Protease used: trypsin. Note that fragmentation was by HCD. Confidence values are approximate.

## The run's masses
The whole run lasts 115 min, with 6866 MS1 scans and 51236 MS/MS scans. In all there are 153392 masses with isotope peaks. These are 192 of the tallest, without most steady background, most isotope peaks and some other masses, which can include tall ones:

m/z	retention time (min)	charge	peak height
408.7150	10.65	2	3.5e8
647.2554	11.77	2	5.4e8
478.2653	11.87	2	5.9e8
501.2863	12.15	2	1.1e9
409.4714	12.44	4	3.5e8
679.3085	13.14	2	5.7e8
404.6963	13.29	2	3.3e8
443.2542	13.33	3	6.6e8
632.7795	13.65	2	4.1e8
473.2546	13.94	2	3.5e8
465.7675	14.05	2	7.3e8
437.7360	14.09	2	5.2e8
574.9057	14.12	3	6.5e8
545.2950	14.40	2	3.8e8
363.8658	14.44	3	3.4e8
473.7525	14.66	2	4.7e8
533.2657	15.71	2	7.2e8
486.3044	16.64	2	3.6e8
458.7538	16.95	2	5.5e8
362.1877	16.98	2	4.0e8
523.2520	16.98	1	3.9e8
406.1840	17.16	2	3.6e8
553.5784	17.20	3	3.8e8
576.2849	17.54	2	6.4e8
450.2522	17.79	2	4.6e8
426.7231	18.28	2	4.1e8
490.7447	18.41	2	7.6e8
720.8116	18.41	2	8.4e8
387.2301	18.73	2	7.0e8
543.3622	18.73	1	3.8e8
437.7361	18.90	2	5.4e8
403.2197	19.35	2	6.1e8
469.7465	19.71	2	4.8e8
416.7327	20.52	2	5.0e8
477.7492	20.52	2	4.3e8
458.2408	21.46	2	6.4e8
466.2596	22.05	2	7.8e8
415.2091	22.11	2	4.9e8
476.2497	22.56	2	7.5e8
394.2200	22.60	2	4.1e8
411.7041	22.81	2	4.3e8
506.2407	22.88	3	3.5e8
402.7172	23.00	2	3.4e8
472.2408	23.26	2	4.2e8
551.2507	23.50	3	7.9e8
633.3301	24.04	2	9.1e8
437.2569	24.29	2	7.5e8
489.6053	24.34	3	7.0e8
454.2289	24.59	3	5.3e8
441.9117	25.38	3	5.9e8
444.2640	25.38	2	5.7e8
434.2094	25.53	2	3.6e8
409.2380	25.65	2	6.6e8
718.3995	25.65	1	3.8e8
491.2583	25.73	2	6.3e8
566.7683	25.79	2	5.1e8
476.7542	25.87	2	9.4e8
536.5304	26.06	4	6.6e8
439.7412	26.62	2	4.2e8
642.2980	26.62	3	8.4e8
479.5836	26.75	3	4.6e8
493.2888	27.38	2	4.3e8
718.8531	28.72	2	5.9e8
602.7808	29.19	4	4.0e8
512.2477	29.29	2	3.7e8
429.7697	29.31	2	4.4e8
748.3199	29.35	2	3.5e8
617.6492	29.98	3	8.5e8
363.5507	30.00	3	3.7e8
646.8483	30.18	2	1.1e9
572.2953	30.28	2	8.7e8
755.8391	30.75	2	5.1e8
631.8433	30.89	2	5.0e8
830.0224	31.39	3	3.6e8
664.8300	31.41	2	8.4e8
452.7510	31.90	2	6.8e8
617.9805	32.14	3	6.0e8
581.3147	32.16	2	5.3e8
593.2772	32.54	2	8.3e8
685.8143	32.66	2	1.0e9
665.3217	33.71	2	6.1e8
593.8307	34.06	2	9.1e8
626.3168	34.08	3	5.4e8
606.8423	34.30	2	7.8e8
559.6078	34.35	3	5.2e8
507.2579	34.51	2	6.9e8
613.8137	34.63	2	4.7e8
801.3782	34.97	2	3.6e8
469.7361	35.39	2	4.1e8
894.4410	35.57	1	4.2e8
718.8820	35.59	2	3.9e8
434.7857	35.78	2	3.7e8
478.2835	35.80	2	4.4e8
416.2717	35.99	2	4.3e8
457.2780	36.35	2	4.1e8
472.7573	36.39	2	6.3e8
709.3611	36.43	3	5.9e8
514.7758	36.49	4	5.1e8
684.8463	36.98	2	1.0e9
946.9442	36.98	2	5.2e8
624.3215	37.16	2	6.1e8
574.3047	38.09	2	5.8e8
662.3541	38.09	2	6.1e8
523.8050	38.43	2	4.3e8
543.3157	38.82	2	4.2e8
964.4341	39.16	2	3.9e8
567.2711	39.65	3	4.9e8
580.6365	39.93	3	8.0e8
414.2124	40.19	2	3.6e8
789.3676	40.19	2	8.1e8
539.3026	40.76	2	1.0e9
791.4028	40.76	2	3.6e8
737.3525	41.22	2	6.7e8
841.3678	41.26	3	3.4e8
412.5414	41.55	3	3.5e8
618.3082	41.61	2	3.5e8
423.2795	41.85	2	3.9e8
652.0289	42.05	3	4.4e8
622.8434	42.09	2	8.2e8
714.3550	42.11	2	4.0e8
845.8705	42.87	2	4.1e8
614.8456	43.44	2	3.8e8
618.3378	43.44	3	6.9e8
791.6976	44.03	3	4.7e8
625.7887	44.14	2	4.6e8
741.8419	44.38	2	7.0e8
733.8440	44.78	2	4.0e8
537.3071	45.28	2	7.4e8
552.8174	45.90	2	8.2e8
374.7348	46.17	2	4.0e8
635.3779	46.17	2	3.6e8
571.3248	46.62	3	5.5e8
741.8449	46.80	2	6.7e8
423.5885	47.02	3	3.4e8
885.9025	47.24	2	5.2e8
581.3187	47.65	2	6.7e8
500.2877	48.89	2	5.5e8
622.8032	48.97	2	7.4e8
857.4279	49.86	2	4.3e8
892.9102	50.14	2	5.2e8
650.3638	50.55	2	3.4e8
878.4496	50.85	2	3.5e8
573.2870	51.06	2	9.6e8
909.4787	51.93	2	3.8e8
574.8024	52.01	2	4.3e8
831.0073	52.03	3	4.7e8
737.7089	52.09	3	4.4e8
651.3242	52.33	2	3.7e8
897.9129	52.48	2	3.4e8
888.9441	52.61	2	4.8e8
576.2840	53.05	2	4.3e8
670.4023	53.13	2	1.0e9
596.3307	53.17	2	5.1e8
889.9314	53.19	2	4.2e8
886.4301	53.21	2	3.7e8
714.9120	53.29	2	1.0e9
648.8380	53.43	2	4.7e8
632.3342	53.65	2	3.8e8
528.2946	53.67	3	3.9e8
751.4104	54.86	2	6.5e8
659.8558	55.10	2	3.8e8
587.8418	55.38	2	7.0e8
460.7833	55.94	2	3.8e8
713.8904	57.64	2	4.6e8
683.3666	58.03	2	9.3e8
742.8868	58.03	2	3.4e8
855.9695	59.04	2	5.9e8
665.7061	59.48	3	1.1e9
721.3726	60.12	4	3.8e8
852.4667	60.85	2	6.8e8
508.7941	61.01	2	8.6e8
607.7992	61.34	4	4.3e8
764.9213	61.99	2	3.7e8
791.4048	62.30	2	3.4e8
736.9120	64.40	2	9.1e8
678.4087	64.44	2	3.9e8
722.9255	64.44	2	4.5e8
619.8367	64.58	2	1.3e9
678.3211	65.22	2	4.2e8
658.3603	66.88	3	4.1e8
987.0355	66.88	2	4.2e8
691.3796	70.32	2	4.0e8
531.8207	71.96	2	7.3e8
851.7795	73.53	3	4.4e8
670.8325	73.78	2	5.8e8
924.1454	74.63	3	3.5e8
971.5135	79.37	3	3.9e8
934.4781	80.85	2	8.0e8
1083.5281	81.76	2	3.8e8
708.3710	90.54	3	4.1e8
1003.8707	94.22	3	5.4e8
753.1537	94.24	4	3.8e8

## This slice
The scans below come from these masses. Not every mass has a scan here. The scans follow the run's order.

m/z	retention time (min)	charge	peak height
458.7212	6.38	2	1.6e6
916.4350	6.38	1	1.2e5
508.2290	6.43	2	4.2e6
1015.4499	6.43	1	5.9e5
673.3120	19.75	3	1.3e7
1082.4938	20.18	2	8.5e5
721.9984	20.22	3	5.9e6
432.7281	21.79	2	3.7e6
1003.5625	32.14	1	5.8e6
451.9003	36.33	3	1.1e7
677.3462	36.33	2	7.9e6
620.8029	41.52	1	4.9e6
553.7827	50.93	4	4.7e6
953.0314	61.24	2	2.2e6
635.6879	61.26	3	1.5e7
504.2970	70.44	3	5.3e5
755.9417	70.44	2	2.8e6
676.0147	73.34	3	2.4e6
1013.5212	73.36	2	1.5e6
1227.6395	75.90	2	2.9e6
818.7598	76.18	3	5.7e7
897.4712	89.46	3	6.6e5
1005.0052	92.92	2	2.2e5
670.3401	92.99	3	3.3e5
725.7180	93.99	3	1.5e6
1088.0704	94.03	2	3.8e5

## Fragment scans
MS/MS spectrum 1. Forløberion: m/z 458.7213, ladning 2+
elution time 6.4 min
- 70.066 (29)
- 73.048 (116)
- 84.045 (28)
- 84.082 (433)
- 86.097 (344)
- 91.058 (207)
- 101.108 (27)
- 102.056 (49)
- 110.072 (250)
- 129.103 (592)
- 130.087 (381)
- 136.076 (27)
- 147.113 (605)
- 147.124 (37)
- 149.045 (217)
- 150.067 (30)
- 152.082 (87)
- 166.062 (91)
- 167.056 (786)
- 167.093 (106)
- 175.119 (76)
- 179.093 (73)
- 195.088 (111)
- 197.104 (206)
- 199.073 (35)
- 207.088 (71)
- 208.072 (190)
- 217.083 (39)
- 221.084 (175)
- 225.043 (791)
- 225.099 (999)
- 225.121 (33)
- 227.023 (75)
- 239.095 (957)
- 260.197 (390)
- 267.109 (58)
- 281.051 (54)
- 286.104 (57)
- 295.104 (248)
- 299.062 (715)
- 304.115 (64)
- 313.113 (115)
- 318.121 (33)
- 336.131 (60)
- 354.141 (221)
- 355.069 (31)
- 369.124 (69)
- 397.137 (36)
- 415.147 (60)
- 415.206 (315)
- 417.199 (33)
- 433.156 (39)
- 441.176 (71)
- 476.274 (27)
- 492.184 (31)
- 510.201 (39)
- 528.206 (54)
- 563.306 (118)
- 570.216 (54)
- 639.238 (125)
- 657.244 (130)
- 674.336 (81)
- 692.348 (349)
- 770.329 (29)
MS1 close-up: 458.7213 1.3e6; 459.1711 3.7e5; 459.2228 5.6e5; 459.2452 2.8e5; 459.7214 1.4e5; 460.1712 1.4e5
Interpreted peaks: 147.113 (y1 +K); 260.197 (y2 +L); 476.274 (y4 +SE); 563.306 (y5 +S); 692.348 (y6 +E); 415.206 (y7^2+ +H); 225.099 (b2 +SH); 354.141 (b3 +E); 441.176 (b4 +S); 528.206 (b5 +S); 657.244 (b6 +E); 770.329 (b7 +L); 129.103 (y1-H2O); 130.087 (y1-NH3); 674.336 (y6-H2O); 207.088 (b2-H2O); 336.131 (b3-H2O); 510.201 (b5-H2O); 639.238 (b6-H2O); 197.104 (a2); 199.073 (ES-H2O internal); 217.083 (ES internal); 267.109 (HE internal); 286.104 (ESS-H2O internal); 304.115 (ESS internal); 417.199 (SSEL internal); 433.156 (ESSE internal); 84.045 (imm(E-H2O)); 84.082 (imm(K-NH3)); 86.097 (imm(L/I)); 101.108 (imm(K)); 102.056 (imm(E)); 110.072 (imm(H))
Peptide matches: {"SHESSELK": "99%"}

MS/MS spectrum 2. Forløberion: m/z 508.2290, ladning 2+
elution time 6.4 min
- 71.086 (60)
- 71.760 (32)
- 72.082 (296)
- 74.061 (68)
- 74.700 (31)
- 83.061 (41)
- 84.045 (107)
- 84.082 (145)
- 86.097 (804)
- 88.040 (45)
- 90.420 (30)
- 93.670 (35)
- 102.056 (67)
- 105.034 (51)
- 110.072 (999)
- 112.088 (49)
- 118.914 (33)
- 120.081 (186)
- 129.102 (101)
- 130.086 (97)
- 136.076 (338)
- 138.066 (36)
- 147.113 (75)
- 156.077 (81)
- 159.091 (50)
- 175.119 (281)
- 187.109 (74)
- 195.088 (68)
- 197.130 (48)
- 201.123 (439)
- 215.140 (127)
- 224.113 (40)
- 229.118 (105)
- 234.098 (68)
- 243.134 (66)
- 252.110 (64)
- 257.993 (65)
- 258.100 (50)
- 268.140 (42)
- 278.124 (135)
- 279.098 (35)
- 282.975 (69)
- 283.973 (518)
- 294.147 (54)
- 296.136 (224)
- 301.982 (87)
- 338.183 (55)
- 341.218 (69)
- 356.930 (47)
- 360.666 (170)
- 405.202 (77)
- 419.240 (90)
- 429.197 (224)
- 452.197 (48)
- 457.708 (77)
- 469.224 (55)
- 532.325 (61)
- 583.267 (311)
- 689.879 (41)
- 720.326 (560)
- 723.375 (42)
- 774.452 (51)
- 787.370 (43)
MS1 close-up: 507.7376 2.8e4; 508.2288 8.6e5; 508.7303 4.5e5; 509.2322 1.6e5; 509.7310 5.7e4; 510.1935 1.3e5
Interpreted peaks: 175.119 (y1 +R); 338.183 (y2 +Y); 469.224 (y3 +M); 583.267 (y4 +N); 720.326 (y5 +H); 360.666 (y5^2+); 429.197 (y6^2+ +H); 457.708 (y7^2+ +G); 296.136 (b3 +TGH); 452.197 (y3-NH3); 278.124 (b3-H2O); 74.061 (a1); 268.140 (a3); 195.088 (GH internal); 224.113 (HN-CO internal); 252.110 (HN internal); 110.072 (imm(H)); 112.088 (imm(R-NH3)); 136.076 (imm(Y))
Peptide matches: {"TGHHNMYR": "99%"}

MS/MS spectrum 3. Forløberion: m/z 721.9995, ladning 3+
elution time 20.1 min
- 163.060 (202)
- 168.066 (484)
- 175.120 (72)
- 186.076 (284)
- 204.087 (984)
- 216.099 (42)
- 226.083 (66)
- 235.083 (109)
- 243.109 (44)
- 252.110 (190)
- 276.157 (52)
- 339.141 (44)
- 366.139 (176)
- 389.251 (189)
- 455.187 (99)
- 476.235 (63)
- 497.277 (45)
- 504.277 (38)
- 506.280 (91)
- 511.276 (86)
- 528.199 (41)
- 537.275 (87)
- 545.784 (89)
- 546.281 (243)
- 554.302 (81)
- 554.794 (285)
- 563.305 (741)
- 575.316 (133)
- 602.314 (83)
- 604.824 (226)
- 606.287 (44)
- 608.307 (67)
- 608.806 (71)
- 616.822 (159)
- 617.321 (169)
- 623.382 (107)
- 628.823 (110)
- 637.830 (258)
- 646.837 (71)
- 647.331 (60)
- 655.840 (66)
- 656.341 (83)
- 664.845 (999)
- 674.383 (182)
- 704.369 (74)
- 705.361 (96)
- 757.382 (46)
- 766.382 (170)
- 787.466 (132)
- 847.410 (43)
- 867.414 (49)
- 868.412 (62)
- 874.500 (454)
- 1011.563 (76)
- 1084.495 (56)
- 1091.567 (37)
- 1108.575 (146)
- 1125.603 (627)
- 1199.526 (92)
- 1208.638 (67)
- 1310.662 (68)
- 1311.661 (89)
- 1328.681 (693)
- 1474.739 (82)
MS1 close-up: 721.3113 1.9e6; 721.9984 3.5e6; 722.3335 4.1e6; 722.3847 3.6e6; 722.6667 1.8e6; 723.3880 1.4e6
Interpreted peaks: 175.120 (y1 +R); 389.251 (y3 +IT); 504.277 (y4 +D); 575.316 (y5 +A); 674.383 (y6 +V); 787.466 (y7 +I); 874.500 (y8 +S); 1011.563 (y9 +H); 506.280 (y9^2+); 252.110 (b2 +NH); 339.141 (b3 +S); 497.277 (y9-H2O^2+); 235.083 (b2-NH3); 168.066 (HexNAc-2H2O); 186.076 (HexNAc-H2O); 204.087 (HexNAc); 366.139 (HexHexNAc); 528.199 (Hex2HexNAc); 563.305 (Y0^2+); 664.845 (Y1^2+); 766.382 (Y2^2+); 847.410 (Y3^2+); 1125.603 (Y0); 1328.681 (Y1); 1474.739 (Y1+Fuc)
Peptide matches: {"N(HexNAc2Hex3Fuc1)HSIVADITR": "90%"}

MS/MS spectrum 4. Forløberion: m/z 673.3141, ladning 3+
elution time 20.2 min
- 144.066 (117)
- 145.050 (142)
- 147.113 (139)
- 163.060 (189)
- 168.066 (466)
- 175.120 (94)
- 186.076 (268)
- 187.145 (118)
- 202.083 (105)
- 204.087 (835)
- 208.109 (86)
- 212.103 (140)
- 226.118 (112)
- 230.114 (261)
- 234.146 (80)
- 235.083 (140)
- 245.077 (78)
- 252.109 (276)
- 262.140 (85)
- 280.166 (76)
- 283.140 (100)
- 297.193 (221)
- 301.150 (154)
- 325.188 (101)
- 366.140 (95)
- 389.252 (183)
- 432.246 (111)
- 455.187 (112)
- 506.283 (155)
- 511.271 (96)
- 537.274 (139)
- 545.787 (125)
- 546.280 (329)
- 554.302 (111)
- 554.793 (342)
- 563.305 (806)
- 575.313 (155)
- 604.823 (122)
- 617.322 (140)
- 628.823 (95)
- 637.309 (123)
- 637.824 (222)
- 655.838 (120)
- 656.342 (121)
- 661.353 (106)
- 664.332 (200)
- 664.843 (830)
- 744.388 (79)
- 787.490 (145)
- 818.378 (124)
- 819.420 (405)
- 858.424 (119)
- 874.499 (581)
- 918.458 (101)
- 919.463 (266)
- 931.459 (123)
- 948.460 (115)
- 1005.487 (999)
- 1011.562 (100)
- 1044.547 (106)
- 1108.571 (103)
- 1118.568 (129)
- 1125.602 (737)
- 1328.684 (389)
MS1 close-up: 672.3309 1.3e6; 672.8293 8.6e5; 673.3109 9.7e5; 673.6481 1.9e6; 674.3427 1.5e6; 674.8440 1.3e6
Interpreted peaks: 175.120 (y1 +R); 389.252 (y3 +IT); 575.313 (y5 +AD); 874.499 (y8 +SIV); 1011.562 (y9 +H); 506.283 (y9^2+); 252.109 (b2 +NH); 235.083 (b2-NH3); 144.066 (HexNAc fragment); 168.066 (HexNAc-2H2O); 186.076 (HexNAc-H2O); 204.087 (HexNAc); 366.140 (HexHexNAc); 563.305 (Y0^2+); 664.843 (Y1^2+); 1125.602 (Y0); 1328.684 (Y1)
Peptide matches: {"N(HexNAc2Hex3)HSIVADITR": "90%"}

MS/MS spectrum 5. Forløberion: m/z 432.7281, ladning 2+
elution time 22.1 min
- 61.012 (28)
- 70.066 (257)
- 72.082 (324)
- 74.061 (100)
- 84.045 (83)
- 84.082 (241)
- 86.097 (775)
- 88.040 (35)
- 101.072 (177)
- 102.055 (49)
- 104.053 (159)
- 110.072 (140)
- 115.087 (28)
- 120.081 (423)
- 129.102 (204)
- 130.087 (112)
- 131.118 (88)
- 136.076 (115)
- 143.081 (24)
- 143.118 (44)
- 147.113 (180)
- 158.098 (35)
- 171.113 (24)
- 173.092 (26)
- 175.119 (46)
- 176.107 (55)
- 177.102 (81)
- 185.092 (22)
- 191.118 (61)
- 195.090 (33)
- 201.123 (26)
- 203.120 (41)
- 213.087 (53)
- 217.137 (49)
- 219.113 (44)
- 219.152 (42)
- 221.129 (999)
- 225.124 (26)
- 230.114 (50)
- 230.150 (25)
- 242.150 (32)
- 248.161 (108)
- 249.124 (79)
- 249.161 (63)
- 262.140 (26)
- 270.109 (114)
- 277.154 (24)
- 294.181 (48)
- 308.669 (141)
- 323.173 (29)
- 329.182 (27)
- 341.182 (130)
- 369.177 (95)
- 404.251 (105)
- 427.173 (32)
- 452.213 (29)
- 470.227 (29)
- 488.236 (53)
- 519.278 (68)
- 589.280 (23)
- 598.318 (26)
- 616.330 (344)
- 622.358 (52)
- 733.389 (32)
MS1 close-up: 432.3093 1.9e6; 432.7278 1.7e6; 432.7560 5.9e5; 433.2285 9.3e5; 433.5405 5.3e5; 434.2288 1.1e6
Interpreted peaks: 147.113 (y1 +K); 248.161 (y2 +T); 404.251 (y4 +GV); 519.278 (y5 +D); 616.330 (y6 +P); 308.669 (y6^2+); 249.124 (b2 +TF); 129.102 (y1-H2O); 130.087 (y1-NH3); 230.150 (y2-H2O); 598.318 (y6-H2O); 74.061 (a1); 221.129 (a2); 185.092 (PD-CO internal); 201.123 (VT internal); 213.087 (PD internal); 270.109 (PDG internal); 369.177 (PDGV internal); 470.227 (PDGVT internal); 70.066 (imm(P)); 72.082 (imm(V)); 84.082 (imm(K-NH3)); 88.040 (imm(D)); 120.081 (imm(F))
Peptide matches: {"TFPDGVTK": "99%"}

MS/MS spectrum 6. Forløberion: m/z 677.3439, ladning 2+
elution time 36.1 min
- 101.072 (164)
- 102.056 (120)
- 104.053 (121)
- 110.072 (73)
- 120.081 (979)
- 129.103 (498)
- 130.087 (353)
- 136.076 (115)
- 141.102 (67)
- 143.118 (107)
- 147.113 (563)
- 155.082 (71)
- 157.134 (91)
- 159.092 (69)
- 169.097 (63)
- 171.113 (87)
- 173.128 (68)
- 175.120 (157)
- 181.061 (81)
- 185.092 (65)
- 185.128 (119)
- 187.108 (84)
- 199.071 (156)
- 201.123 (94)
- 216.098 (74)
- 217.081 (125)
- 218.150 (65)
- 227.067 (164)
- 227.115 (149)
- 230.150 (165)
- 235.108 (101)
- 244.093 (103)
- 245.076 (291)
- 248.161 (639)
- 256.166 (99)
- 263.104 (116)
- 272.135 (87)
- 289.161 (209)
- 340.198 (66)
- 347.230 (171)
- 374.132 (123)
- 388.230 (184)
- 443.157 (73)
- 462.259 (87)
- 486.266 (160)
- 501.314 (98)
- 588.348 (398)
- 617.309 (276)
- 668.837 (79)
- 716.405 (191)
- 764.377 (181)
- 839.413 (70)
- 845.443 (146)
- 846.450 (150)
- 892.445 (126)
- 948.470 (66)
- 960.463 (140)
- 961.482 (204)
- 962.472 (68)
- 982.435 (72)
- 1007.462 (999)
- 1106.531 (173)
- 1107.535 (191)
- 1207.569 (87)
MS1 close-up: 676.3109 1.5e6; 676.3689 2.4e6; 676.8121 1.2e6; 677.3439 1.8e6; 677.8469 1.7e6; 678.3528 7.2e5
Interpreted peaks: 147.113 (y1 +K); 248.161 (y2 +T); 347.230 (y3 +V); 462.259 (y4 +D); 486.266 (b4); 617.309 (b5 +M); 764.377 (b6 +F); 892.445 (b7 +Q); 1007.462 (b8 +D); 1106.531 (b9 +V); 1207.569 (b10 +T); 129.103 (y1-H2O); 130.087 (y1-NH3); 230.150 (y2-H2O); 227.115 (b2-NH3); 340.198 (b3-NH3); 668.837 (precursor-NH3^2+); 173.128 (VT-CO internal); 201.123 (VT internal); 216.098 (QD-CO internal); 244.093 (QD internal); 101.072 (imm(Q)); 102.056 (imm(E)); 104.053 (imm(M)); 120.081 (imm(F)); 1107.535 (b9 iso1)
Peptide matches: {"SRLEMFQDVTK": "99%"}

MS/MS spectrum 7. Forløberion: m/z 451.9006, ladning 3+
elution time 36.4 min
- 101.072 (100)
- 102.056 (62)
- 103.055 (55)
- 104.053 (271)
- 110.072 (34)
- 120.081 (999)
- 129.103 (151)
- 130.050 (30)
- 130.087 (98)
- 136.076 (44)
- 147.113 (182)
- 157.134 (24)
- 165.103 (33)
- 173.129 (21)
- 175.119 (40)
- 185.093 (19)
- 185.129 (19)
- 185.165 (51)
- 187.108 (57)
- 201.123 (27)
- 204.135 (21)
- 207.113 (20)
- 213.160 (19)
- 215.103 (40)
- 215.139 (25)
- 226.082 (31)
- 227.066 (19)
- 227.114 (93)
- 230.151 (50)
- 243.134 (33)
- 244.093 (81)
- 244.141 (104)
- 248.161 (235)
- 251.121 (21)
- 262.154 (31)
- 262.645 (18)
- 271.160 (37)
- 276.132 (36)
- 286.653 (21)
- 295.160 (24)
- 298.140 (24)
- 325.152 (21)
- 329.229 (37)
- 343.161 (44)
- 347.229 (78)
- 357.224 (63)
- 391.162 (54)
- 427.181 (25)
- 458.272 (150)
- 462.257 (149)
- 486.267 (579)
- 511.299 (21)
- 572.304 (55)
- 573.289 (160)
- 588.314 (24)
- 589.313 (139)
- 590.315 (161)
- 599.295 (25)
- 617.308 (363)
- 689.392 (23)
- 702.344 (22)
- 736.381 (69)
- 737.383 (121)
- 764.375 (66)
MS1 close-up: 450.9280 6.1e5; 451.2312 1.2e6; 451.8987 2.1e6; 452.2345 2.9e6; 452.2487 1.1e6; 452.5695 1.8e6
Same neutral mass as scan 6, in a different charge state and at about the same time. The peaks in common include scan 6's b4, b5, b6, y1, y2, y3 and y4.
Interpreted peaks: 147.113 (y1 +K); 248.161 (y2 +T); 347.229 (y3 +V); 462.257 (y4 +D); 590.315 (y5 +Q); 737.383 (y6 +F); 244.141 (b2 +SR); 357.224 (b3 +L); 486.267 (b4 +E); 617.308 (b5 +M); 764.375 (b6 +F); 129.103 (y1-H2O); 130.087 (y1-NH3); 230.151 (y2-H2O); 572.304 (y5-H2O); 573.289 (y5-NH3); 286.653 (y5-H2O^2+); 227.114 (b2-NH3); 599.295 (b5-H2O); 329.229 (a3); 458.272 (a4); 589.313 (a5); 736.381 (a6); 173.129 (VT-CO internal); 187.108 (DV-CO internal); 201.123 (VT internal); 215.103 (DV internal); 215.139 (LE-CO internal); 243.134 (LE internal); 244.093 (QD internal); 276.132 (FQ internal); 343.161 (QDV internal); 391.162 (FQD internal); 101.072 (imm(Q)); 102.056 (imm(E)); 104.053 (imm(M)); 120.081 (imm(F))
Peptide matches: {"SRLEMFQDVTK": "99%"}

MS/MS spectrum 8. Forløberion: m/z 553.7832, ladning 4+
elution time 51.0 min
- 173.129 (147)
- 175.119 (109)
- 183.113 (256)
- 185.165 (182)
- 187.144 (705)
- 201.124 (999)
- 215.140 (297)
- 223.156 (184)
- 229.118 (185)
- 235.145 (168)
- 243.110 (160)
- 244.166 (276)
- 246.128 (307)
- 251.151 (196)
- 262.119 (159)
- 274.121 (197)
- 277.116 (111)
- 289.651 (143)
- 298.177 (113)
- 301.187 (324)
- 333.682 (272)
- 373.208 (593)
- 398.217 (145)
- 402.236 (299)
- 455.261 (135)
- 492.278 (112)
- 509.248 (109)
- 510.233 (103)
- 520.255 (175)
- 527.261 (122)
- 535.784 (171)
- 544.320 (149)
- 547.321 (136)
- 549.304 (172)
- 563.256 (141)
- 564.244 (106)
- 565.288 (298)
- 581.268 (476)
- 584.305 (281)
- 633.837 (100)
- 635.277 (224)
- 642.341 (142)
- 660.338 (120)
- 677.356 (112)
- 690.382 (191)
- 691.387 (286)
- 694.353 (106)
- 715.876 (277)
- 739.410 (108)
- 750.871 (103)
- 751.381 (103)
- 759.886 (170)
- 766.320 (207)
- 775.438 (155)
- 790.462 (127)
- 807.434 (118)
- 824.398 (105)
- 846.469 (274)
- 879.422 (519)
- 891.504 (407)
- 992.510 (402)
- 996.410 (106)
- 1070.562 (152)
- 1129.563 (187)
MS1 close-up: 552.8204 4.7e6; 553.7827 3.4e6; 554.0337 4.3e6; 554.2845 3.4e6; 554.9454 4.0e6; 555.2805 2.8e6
Interpreted peaks: 244.166 (y2 +PK); 301.187 (y3 +G); 402.236 (y4 +T); 549.304 (y5 +F); 677.356 (y6 +Q); 879.422 (y8 +SD); 992.510 (y9 +I); 1129.563 (y10 +H); 565.288 (y10^2+); 759.886 (y13^2+ +EFI); 510.233 (b4); 581.268 (b5 +A); 694.353 (b6 +I); 660.338 (y6-NH3); 563.256 (b5-H2O); 564.244 (b5-NH3); 398.217 (FIH internal); 527.261 (EFIH internal)
Peptide matches: {"KHEDAIEFIHISDQFTGPK": "99%"}

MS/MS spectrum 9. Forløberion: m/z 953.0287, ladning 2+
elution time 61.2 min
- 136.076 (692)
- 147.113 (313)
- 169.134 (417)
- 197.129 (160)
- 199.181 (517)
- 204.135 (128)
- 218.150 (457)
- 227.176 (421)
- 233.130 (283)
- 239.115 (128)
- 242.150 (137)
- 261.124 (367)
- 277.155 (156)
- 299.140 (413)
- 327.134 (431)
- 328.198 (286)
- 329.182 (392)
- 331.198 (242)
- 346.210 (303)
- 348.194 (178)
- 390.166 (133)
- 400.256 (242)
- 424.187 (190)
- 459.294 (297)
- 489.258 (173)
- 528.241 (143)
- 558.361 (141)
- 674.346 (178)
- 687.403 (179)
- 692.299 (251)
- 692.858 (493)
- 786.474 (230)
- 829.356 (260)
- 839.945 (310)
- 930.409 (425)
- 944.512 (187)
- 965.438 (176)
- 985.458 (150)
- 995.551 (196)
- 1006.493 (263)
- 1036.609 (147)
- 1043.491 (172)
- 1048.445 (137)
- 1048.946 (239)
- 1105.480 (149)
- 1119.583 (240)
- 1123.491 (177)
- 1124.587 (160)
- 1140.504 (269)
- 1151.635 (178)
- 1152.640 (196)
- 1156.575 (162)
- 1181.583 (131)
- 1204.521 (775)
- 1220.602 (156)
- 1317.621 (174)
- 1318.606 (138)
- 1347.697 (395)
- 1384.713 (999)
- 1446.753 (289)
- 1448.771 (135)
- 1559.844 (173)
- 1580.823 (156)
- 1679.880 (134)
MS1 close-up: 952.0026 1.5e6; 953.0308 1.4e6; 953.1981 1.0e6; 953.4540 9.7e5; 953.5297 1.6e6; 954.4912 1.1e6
Interpreted peaks: 147.113 (y1 +K); 218.150 (y2 +A); 346.210 (y3 +Q); 459.294 (y4 +I); 558.361 (y5 +V); 687.403 (y6 +E); 786.474 (y7 +V); 1036.609 (y9 +HI); 1151.635 (y10 +D); 839.945 (y15^2+); 227.176 (b2 +II); 1006.493 (b9); 1119.583 (b10 +I); 1347.697 (b12 +VE); 674.346 (b12^2+); 1446.753 (b13 +V); 1559.844 (b14 +I); 328.198 (y3-H2O); 329.182 (y3-NH3); 199.181 (a2); 944.512 (precursor-NH3^2+); 1152.640 (y10 iso1)
Peptide matches: {"IIADNNLDHIVEVIQAK": "99%"}

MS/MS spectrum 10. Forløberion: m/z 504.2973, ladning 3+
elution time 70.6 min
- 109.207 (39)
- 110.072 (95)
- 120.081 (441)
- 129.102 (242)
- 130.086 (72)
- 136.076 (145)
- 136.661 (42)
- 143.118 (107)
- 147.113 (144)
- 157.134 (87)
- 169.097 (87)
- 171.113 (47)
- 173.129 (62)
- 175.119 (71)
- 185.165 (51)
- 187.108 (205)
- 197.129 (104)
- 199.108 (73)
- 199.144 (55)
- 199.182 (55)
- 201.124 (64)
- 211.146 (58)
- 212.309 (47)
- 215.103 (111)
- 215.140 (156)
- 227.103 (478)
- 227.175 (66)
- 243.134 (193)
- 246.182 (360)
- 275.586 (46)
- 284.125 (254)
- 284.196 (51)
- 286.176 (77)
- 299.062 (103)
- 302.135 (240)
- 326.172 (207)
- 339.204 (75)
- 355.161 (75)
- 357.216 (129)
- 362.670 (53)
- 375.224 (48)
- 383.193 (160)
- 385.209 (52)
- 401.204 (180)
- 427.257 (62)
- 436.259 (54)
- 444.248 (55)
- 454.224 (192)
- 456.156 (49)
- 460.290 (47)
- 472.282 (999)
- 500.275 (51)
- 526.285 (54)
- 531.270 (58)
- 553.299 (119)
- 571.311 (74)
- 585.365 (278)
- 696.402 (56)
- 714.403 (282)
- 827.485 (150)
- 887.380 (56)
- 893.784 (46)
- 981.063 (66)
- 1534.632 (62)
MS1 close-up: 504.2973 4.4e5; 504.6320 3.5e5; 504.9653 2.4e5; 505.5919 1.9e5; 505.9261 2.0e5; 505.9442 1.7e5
Interpreted peaks: 147.113 (y1 +K); 246.182 (y2 +V); 375.224 (y3 +E); 472.282 (y4 +P); 585.365 (y5 +I); 714.403 (y6 +E); 827.485 (y7 +L); 215.103 (b2 +VD); 302.135 (b3 +S); 401.204 (b4 +V); 500.275 (b5 +V); 571.311 (b6 +A); 129.102 (y1-H2O); 130.086 (y1-NH3); 357.216 (y3-H2O); 284.125 (b3-H2O); 383.193 (b4-H2O); 553.299 (b6-H2O); 187.108 (a2); 143.118 (VA-CO internal); 171.113 (VA internal); 199.108 (PE-CO internal); 199.144 (VV internal); 199.182 (IL-CO internal); 211.146 (IP internal); 215.140 (LE-CO internal); 227.103 (PE internal); 227.175 (IL internal); 243.134 (LE internal); 284.196 (VAI internal); 286.176 (SVV internal); 326.172 (PEV internal); 427.257 (AILE internal)
Peptide matches: {"VDSVVAILEIPEVK": "99%"}

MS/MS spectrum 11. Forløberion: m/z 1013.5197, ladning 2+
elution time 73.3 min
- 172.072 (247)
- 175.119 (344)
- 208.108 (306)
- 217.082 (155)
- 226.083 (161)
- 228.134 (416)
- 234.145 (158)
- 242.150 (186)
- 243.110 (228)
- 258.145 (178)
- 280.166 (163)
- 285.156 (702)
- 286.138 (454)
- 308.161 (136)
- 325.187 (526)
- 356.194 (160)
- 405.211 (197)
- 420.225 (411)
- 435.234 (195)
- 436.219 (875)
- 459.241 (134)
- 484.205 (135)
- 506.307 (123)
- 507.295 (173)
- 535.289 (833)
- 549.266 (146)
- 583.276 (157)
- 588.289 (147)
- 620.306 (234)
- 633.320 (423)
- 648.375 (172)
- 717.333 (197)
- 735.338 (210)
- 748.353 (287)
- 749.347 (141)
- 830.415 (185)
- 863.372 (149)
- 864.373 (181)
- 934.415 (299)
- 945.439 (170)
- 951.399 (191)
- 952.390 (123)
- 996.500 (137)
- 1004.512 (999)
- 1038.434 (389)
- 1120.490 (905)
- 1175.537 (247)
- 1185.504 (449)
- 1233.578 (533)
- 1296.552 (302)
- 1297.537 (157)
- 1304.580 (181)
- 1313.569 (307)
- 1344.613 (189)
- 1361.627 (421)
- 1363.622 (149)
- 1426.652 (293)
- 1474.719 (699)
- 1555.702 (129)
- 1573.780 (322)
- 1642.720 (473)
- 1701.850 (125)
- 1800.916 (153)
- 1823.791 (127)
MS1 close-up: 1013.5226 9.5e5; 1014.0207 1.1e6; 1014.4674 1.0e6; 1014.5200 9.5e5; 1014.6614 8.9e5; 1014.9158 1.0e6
Interpreted peaks: 175.119 (y1 +R); 405.211 (y3 +TE); 633.320 (y5 +VE); 748.353 (y6 +D); 863.372 (y7 +D); 934.415 (y8 +A); 1120.490 (y9 +W); 1233.578 (y10 +I); 1361.627 (y11 +Q); 1474.719 (y12 +L); 1573.780 (y13 +V); 1701.850 (y14 +Q); 1800.916 (y15 +V); 325.187 (b3 +QPV); 1344.613 (y11-NH3); 208.108 (b2-H2O); 308.161 (b3-NH3); 435.234 (b4-H2O); 436.219 (b4-NH3); 535.289 (b5-NH3); 648.375 (b6-NH3); 1004.512 (precursor-H2O^2+); 228.134 (VQ internal); 242.150 (LQ internal)
Peptide matches: {"QPVQVLQIWADDVETER": "99%"}

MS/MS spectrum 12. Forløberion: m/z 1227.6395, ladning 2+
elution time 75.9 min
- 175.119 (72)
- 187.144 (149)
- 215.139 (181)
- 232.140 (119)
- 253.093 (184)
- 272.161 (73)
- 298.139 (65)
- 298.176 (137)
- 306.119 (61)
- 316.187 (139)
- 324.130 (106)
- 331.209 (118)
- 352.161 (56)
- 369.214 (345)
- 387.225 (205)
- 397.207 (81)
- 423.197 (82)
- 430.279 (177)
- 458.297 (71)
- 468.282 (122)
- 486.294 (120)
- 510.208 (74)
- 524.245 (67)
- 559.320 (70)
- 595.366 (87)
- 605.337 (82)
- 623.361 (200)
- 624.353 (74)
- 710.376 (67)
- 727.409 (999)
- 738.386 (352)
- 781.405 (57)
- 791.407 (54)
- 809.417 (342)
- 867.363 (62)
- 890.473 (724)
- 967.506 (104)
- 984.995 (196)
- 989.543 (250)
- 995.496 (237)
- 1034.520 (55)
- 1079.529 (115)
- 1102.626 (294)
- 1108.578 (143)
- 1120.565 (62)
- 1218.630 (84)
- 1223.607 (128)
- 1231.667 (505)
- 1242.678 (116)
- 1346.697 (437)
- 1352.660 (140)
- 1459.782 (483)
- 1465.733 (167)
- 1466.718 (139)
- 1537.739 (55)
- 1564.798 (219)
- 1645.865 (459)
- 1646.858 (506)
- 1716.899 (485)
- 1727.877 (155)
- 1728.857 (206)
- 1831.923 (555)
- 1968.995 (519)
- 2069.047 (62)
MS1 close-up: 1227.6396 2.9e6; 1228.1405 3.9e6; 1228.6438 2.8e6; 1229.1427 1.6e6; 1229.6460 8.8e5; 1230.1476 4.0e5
Interpreted peaks: 175.119 (y1 +R); 232.140 (y2 +G); 331.209 (y3 +V); 430.279 (y4 +V); 559.320 (y5 +E); 727.409 (y7 +PA); 890.473 (y8 +Y); 989.543 (y9 +V); 1102.626 (y10 +L); 1231.667 (y11 +E); 1346.697 (y12 +D); 1459.782 (y13 +L); 1645.865 (y14 +W); 1716.899 (y15 +A); 1831.923 (y16 +D); 1968.995 (y17 +H); 984.995 (y17^2+); 1034.520 (y18^2+ +V); 1120.565 (y20^2+ +TA); 215.139 (b2 +TL); 316.187 (b3 +T); 387.225 (b4 +A); 486.294 (b5 +V); 738.386 (b7 +HD); 809.417 (b8 +A); 995.496 (b9 +W); 1108.578 (b10 +L); 1223.607 (b11 +D); 1352.660 (b12 +E); 1465.733 (b13 +L); 1564.798 (b14 +V); 1727.877 (b15 +Y); 298.176 (b3-H2O); 369.214 (b4-H2O); 468.282 (b5-H2O); 605.337 (b6-H2O); 791.407 (b8-H2O); 187.144 (a2); 458.297 (a5); 967.506 (a9); 1218.630 (precursor-H2O^2+); 253.093 (HD internal); 272.161 (TAV internal); 298.139 (PAE internal); 324.130 (HDA internal); 352.161 (VHD internal); 397.207 (PAEV internal); 423.197 (AVHD internal); 510.208 (HDAW internal); 1646.858 (y14 iso1)
Peptide matches: {"TLTAVHDAWLDELVYPAEVVGR": "99%"}

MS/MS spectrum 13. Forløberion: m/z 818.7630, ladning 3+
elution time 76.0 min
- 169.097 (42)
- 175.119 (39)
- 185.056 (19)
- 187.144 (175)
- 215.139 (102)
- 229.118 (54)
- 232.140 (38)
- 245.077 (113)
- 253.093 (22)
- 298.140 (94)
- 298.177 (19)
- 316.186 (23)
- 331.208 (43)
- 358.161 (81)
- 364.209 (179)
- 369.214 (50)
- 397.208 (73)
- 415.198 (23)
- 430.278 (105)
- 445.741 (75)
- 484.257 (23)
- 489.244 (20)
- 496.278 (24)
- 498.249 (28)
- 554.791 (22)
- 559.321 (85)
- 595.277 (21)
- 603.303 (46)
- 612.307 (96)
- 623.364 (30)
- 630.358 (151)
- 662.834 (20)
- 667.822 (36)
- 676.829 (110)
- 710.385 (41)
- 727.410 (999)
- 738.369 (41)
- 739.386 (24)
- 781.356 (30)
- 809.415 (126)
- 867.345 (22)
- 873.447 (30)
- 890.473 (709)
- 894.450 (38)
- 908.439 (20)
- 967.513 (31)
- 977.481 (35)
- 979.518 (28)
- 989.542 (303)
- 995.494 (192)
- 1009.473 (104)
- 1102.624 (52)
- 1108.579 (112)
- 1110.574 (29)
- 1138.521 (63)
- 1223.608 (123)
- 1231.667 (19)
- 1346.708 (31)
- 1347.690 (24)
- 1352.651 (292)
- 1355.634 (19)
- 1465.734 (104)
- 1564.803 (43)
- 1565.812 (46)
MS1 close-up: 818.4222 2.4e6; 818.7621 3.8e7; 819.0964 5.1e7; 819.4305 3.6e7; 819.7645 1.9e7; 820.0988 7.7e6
Same neutral mass as scan 12, in a different charge state and at about the same time. Shared peaks include scan 12's y3, y4, y5, y7, y8, y9, y10 and y11.
Interpreted peaks: 175.119 (y1 +R); 232.140 (y2 +G); 331.208 (y3 +V); 430.278 (y4 +V); 559.321 (y5 +E); 630.358 (y6 +A); 727.410 (y7 +P); 364.209 (y7^2+); 890.473 (y8 +Y); 445.741 (y8^2+); 989.542 (y9 +V); 1102.624 (y10 +L); 1231.667 (y11 +E); 215.139 (b2 +TL); 316.186 (b3 +T); 809.415 (b8); 995.494 (b9 +W); 498.249 (b9^2+); 1108.579 (b10 +L); 554.791 (b10^2+); 1223.608 (b11 +D); 612.307 (b11^2+); 1352.651 (b12 +E); 676.829 (b12^2+); 1465.734 (b13 +L); 1564.803 (b14 +V); 710.385 (y7-NH3); 873.447 (y8-NH3); 298.177 (b3-H2O); 369.214 (b4-H2O); 977.481 (b9-H2O); 489.244 (b9-H2O^2+); 603.303 (b11-H2O^2+); 667.822 (b12-H2O^2+); 187.144 (a2); 169.097 (PA internal); 229.118 (LD internal); 245.077 (DE internal); 253.093 (HD internal); 298.140 (PAE internal); 358.161 (LDE internal); 397.208 (PAEV internal); 415.198 (WLD internal); 496.278 (PAEVV internal); 1565.812 (b14 iso1)
Peptide matches: {"TLTAVHDAWLDELVYPAEVVGR": "99%"}

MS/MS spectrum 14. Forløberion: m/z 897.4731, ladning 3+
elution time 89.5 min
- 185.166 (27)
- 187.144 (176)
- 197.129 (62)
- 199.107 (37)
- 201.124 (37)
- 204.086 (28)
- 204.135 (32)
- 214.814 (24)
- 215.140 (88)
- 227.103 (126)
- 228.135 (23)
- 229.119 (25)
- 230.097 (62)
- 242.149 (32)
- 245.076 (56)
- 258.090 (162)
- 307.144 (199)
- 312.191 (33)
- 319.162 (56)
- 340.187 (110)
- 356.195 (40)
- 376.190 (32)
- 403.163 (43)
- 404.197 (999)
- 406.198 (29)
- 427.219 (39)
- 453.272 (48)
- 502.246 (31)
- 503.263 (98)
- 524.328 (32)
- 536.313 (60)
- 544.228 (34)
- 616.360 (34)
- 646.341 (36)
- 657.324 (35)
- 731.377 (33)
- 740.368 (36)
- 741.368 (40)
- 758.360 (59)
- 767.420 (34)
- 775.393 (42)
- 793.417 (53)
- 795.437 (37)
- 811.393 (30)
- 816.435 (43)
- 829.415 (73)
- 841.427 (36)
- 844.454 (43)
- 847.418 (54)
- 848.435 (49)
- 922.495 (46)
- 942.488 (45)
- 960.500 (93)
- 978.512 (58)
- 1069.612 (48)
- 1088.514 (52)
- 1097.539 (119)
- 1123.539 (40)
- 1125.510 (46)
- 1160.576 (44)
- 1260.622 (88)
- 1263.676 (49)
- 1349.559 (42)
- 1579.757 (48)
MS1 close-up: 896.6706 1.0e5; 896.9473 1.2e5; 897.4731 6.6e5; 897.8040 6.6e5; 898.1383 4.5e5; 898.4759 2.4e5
Interpreted peaks: 307.144 (y2 +C(cam)K); 404.197 (y3 +P); 503.263 (y4 +V); 616.360 (y5 +L); 731.377 (y6 +D); 844.454 (y7 +L); 1088.514 (y9 +DE); 1260.622 (y11 +TA); 215.140 (b2 +LT); 978.512 (b9); 848.435 (y15-NH3^2+); 197.129 (b2-H2O); 427.219 (b4-H2O); 847.418 (b8-H2O); 960.500 (b9-H2O); 187.144 (a2); 199.107 (PE-CO internal); 201.124 (LD-CO internal); 227.103 (PE internal); 229.119 (LD internal); 230.097 (PC(cam)-CO internal); 245.076 (DE internal); 258.090 (PC(cam) internal); 312.191 (TLP internal); 340.187 (LPE internal); 453.272 (LPEI internal)
Peptide matches: {"LTETFATTLPEIITADELDLVPC(cam)K": "90%"}

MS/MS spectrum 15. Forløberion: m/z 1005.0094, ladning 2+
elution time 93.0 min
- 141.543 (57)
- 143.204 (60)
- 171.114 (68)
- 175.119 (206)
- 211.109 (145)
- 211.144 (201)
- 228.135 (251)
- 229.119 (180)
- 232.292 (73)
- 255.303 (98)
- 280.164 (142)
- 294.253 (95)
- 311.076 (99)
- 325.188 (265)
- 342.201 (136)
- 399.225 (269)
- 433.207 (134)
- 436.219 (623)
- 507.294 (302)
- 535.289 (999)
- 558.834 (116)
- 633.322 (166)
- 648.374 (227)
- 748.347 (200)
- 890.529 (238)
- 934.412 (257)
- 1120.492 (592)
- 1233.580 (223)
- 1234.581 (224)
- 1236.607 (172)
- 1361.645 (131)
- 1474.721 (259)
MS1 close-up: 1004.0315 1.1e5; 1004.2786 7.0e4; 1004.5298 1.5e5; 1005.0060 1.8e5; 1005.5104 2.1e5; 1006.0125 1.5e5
Compared with scan 11, this peptide measures about 17.02 Da lighter. The peaks in common include scan 11's y1, y5, y6, y8, y9, y10, y11 and y12.
Interpreted peaks: 175.119 (y1 +R); 633.322 (y5); 748.347 (y6 +D); 934.412 (y8 +AD); 1120.492 (y9 +W); 1233.580 (y10 +I); 1361.645 (y11 +Q); 1474.721 (y12 +L); 436.219 (b4); 535.289 (b5 +V); 648.374 (b6 +L); 280.164 (a3); 507.294 (a5); 211.109 (VE-H2O internal); 228.135 (VQ internal); 229.119 (VE internal); 325.188 (PVQ internal); 1234.581 (y10 iso1)
Peptide matches: {"(pyro)-QPVQVLQIWADDVETER": "99%"}

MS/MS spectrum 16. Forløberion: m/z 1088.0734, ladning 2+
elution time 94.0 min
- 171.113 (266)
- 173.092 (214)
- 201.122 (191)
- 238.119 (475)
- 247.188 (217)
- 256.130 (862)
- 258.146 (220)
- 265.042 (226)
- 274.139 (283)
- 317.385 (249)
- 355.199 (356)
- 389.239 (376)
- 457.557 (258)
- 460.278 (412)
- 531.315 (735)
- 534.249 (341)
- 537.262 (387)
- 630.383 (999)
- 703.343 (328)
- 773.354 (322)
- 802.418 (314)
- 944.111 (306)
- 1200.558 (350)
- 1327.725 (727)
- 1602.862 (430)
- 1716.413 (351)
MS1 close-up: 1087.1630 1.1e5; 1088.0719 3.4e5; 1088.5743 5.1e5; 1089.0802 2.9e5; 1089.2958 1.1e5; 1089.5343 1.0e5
Interpreted peaks: 389.239 (y3 +LEK); 460.278 (y4 +A); 531.315 (y5 +A); 630.383 (y6 +V); 1327.725 (y12); 1602.862 (y14 +FQ); 173.092 (b2 +AT); 274.139 (b3 +T); 258.146 (y2-H2O); 256.130 (b3-H2O); 355.199 (b4-H2O); 171.113 (VA internal); 201.122 (TV internal)
Peptide matches: {"ATTVAEFQNELNQVVAALEK": "90%"}

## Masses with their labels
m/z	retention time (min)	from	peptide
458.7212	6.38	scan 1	SHESSELK
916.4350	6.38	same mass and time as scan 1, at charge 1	SHESSELK
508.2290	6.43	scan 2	TGHHNMYR
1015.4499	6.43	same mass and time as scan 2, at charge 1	TGHHNMYR
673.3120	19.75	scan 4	N(HexNAc2Hex3)HSIVADITR
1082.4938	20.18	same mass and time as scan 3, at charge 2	N(HexNAc2Hex3Fuc1)HSIVADITR
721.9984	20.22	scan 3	N(HexNAc2Hex3Fuc1)HSIVADITR
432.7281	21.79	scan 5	TFPDGVTK
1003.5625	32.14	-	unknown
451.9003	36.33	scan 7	SRLEMFQDVTK
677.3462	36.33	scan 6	SRLEMFQDVTK
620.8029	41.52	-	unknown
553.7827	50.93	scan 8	KHEDAIEFIHISDQFTGPK
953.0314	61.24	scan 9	IIADNNLDHIVEVIQAK
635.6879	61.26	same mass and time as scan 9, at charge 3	IIADNNLDHIVEVIQAK
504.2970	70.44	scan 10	VDSVVAILEIPEVK
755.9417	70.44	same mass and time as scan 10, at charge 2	VDSVVAILEIPEVK
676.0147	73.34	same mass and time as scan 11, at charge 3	QPVQVLQIWADDVETER
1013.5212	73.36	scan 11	QPVQVLQIWADDVETER
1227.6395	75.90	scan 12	TLTAVHDAWLDELVYPAEVVGR
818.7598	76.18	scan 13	TLTAVHDAWLDELVYPAEVVGR
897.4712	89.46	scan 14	LTETFATTLPEIITADELDLVPC(cam)K
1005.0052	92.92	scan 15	(pyro)-QPVQVLQIWADDVETER
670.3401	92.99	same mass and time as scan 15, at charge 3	(pyro)-QPVQVLQIWADDVETER
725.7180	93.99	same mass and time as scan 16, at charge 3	ATTVAEFQNELNQVVAALEK
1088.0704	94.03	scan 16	ATTVAEFQNELNQVVAALEK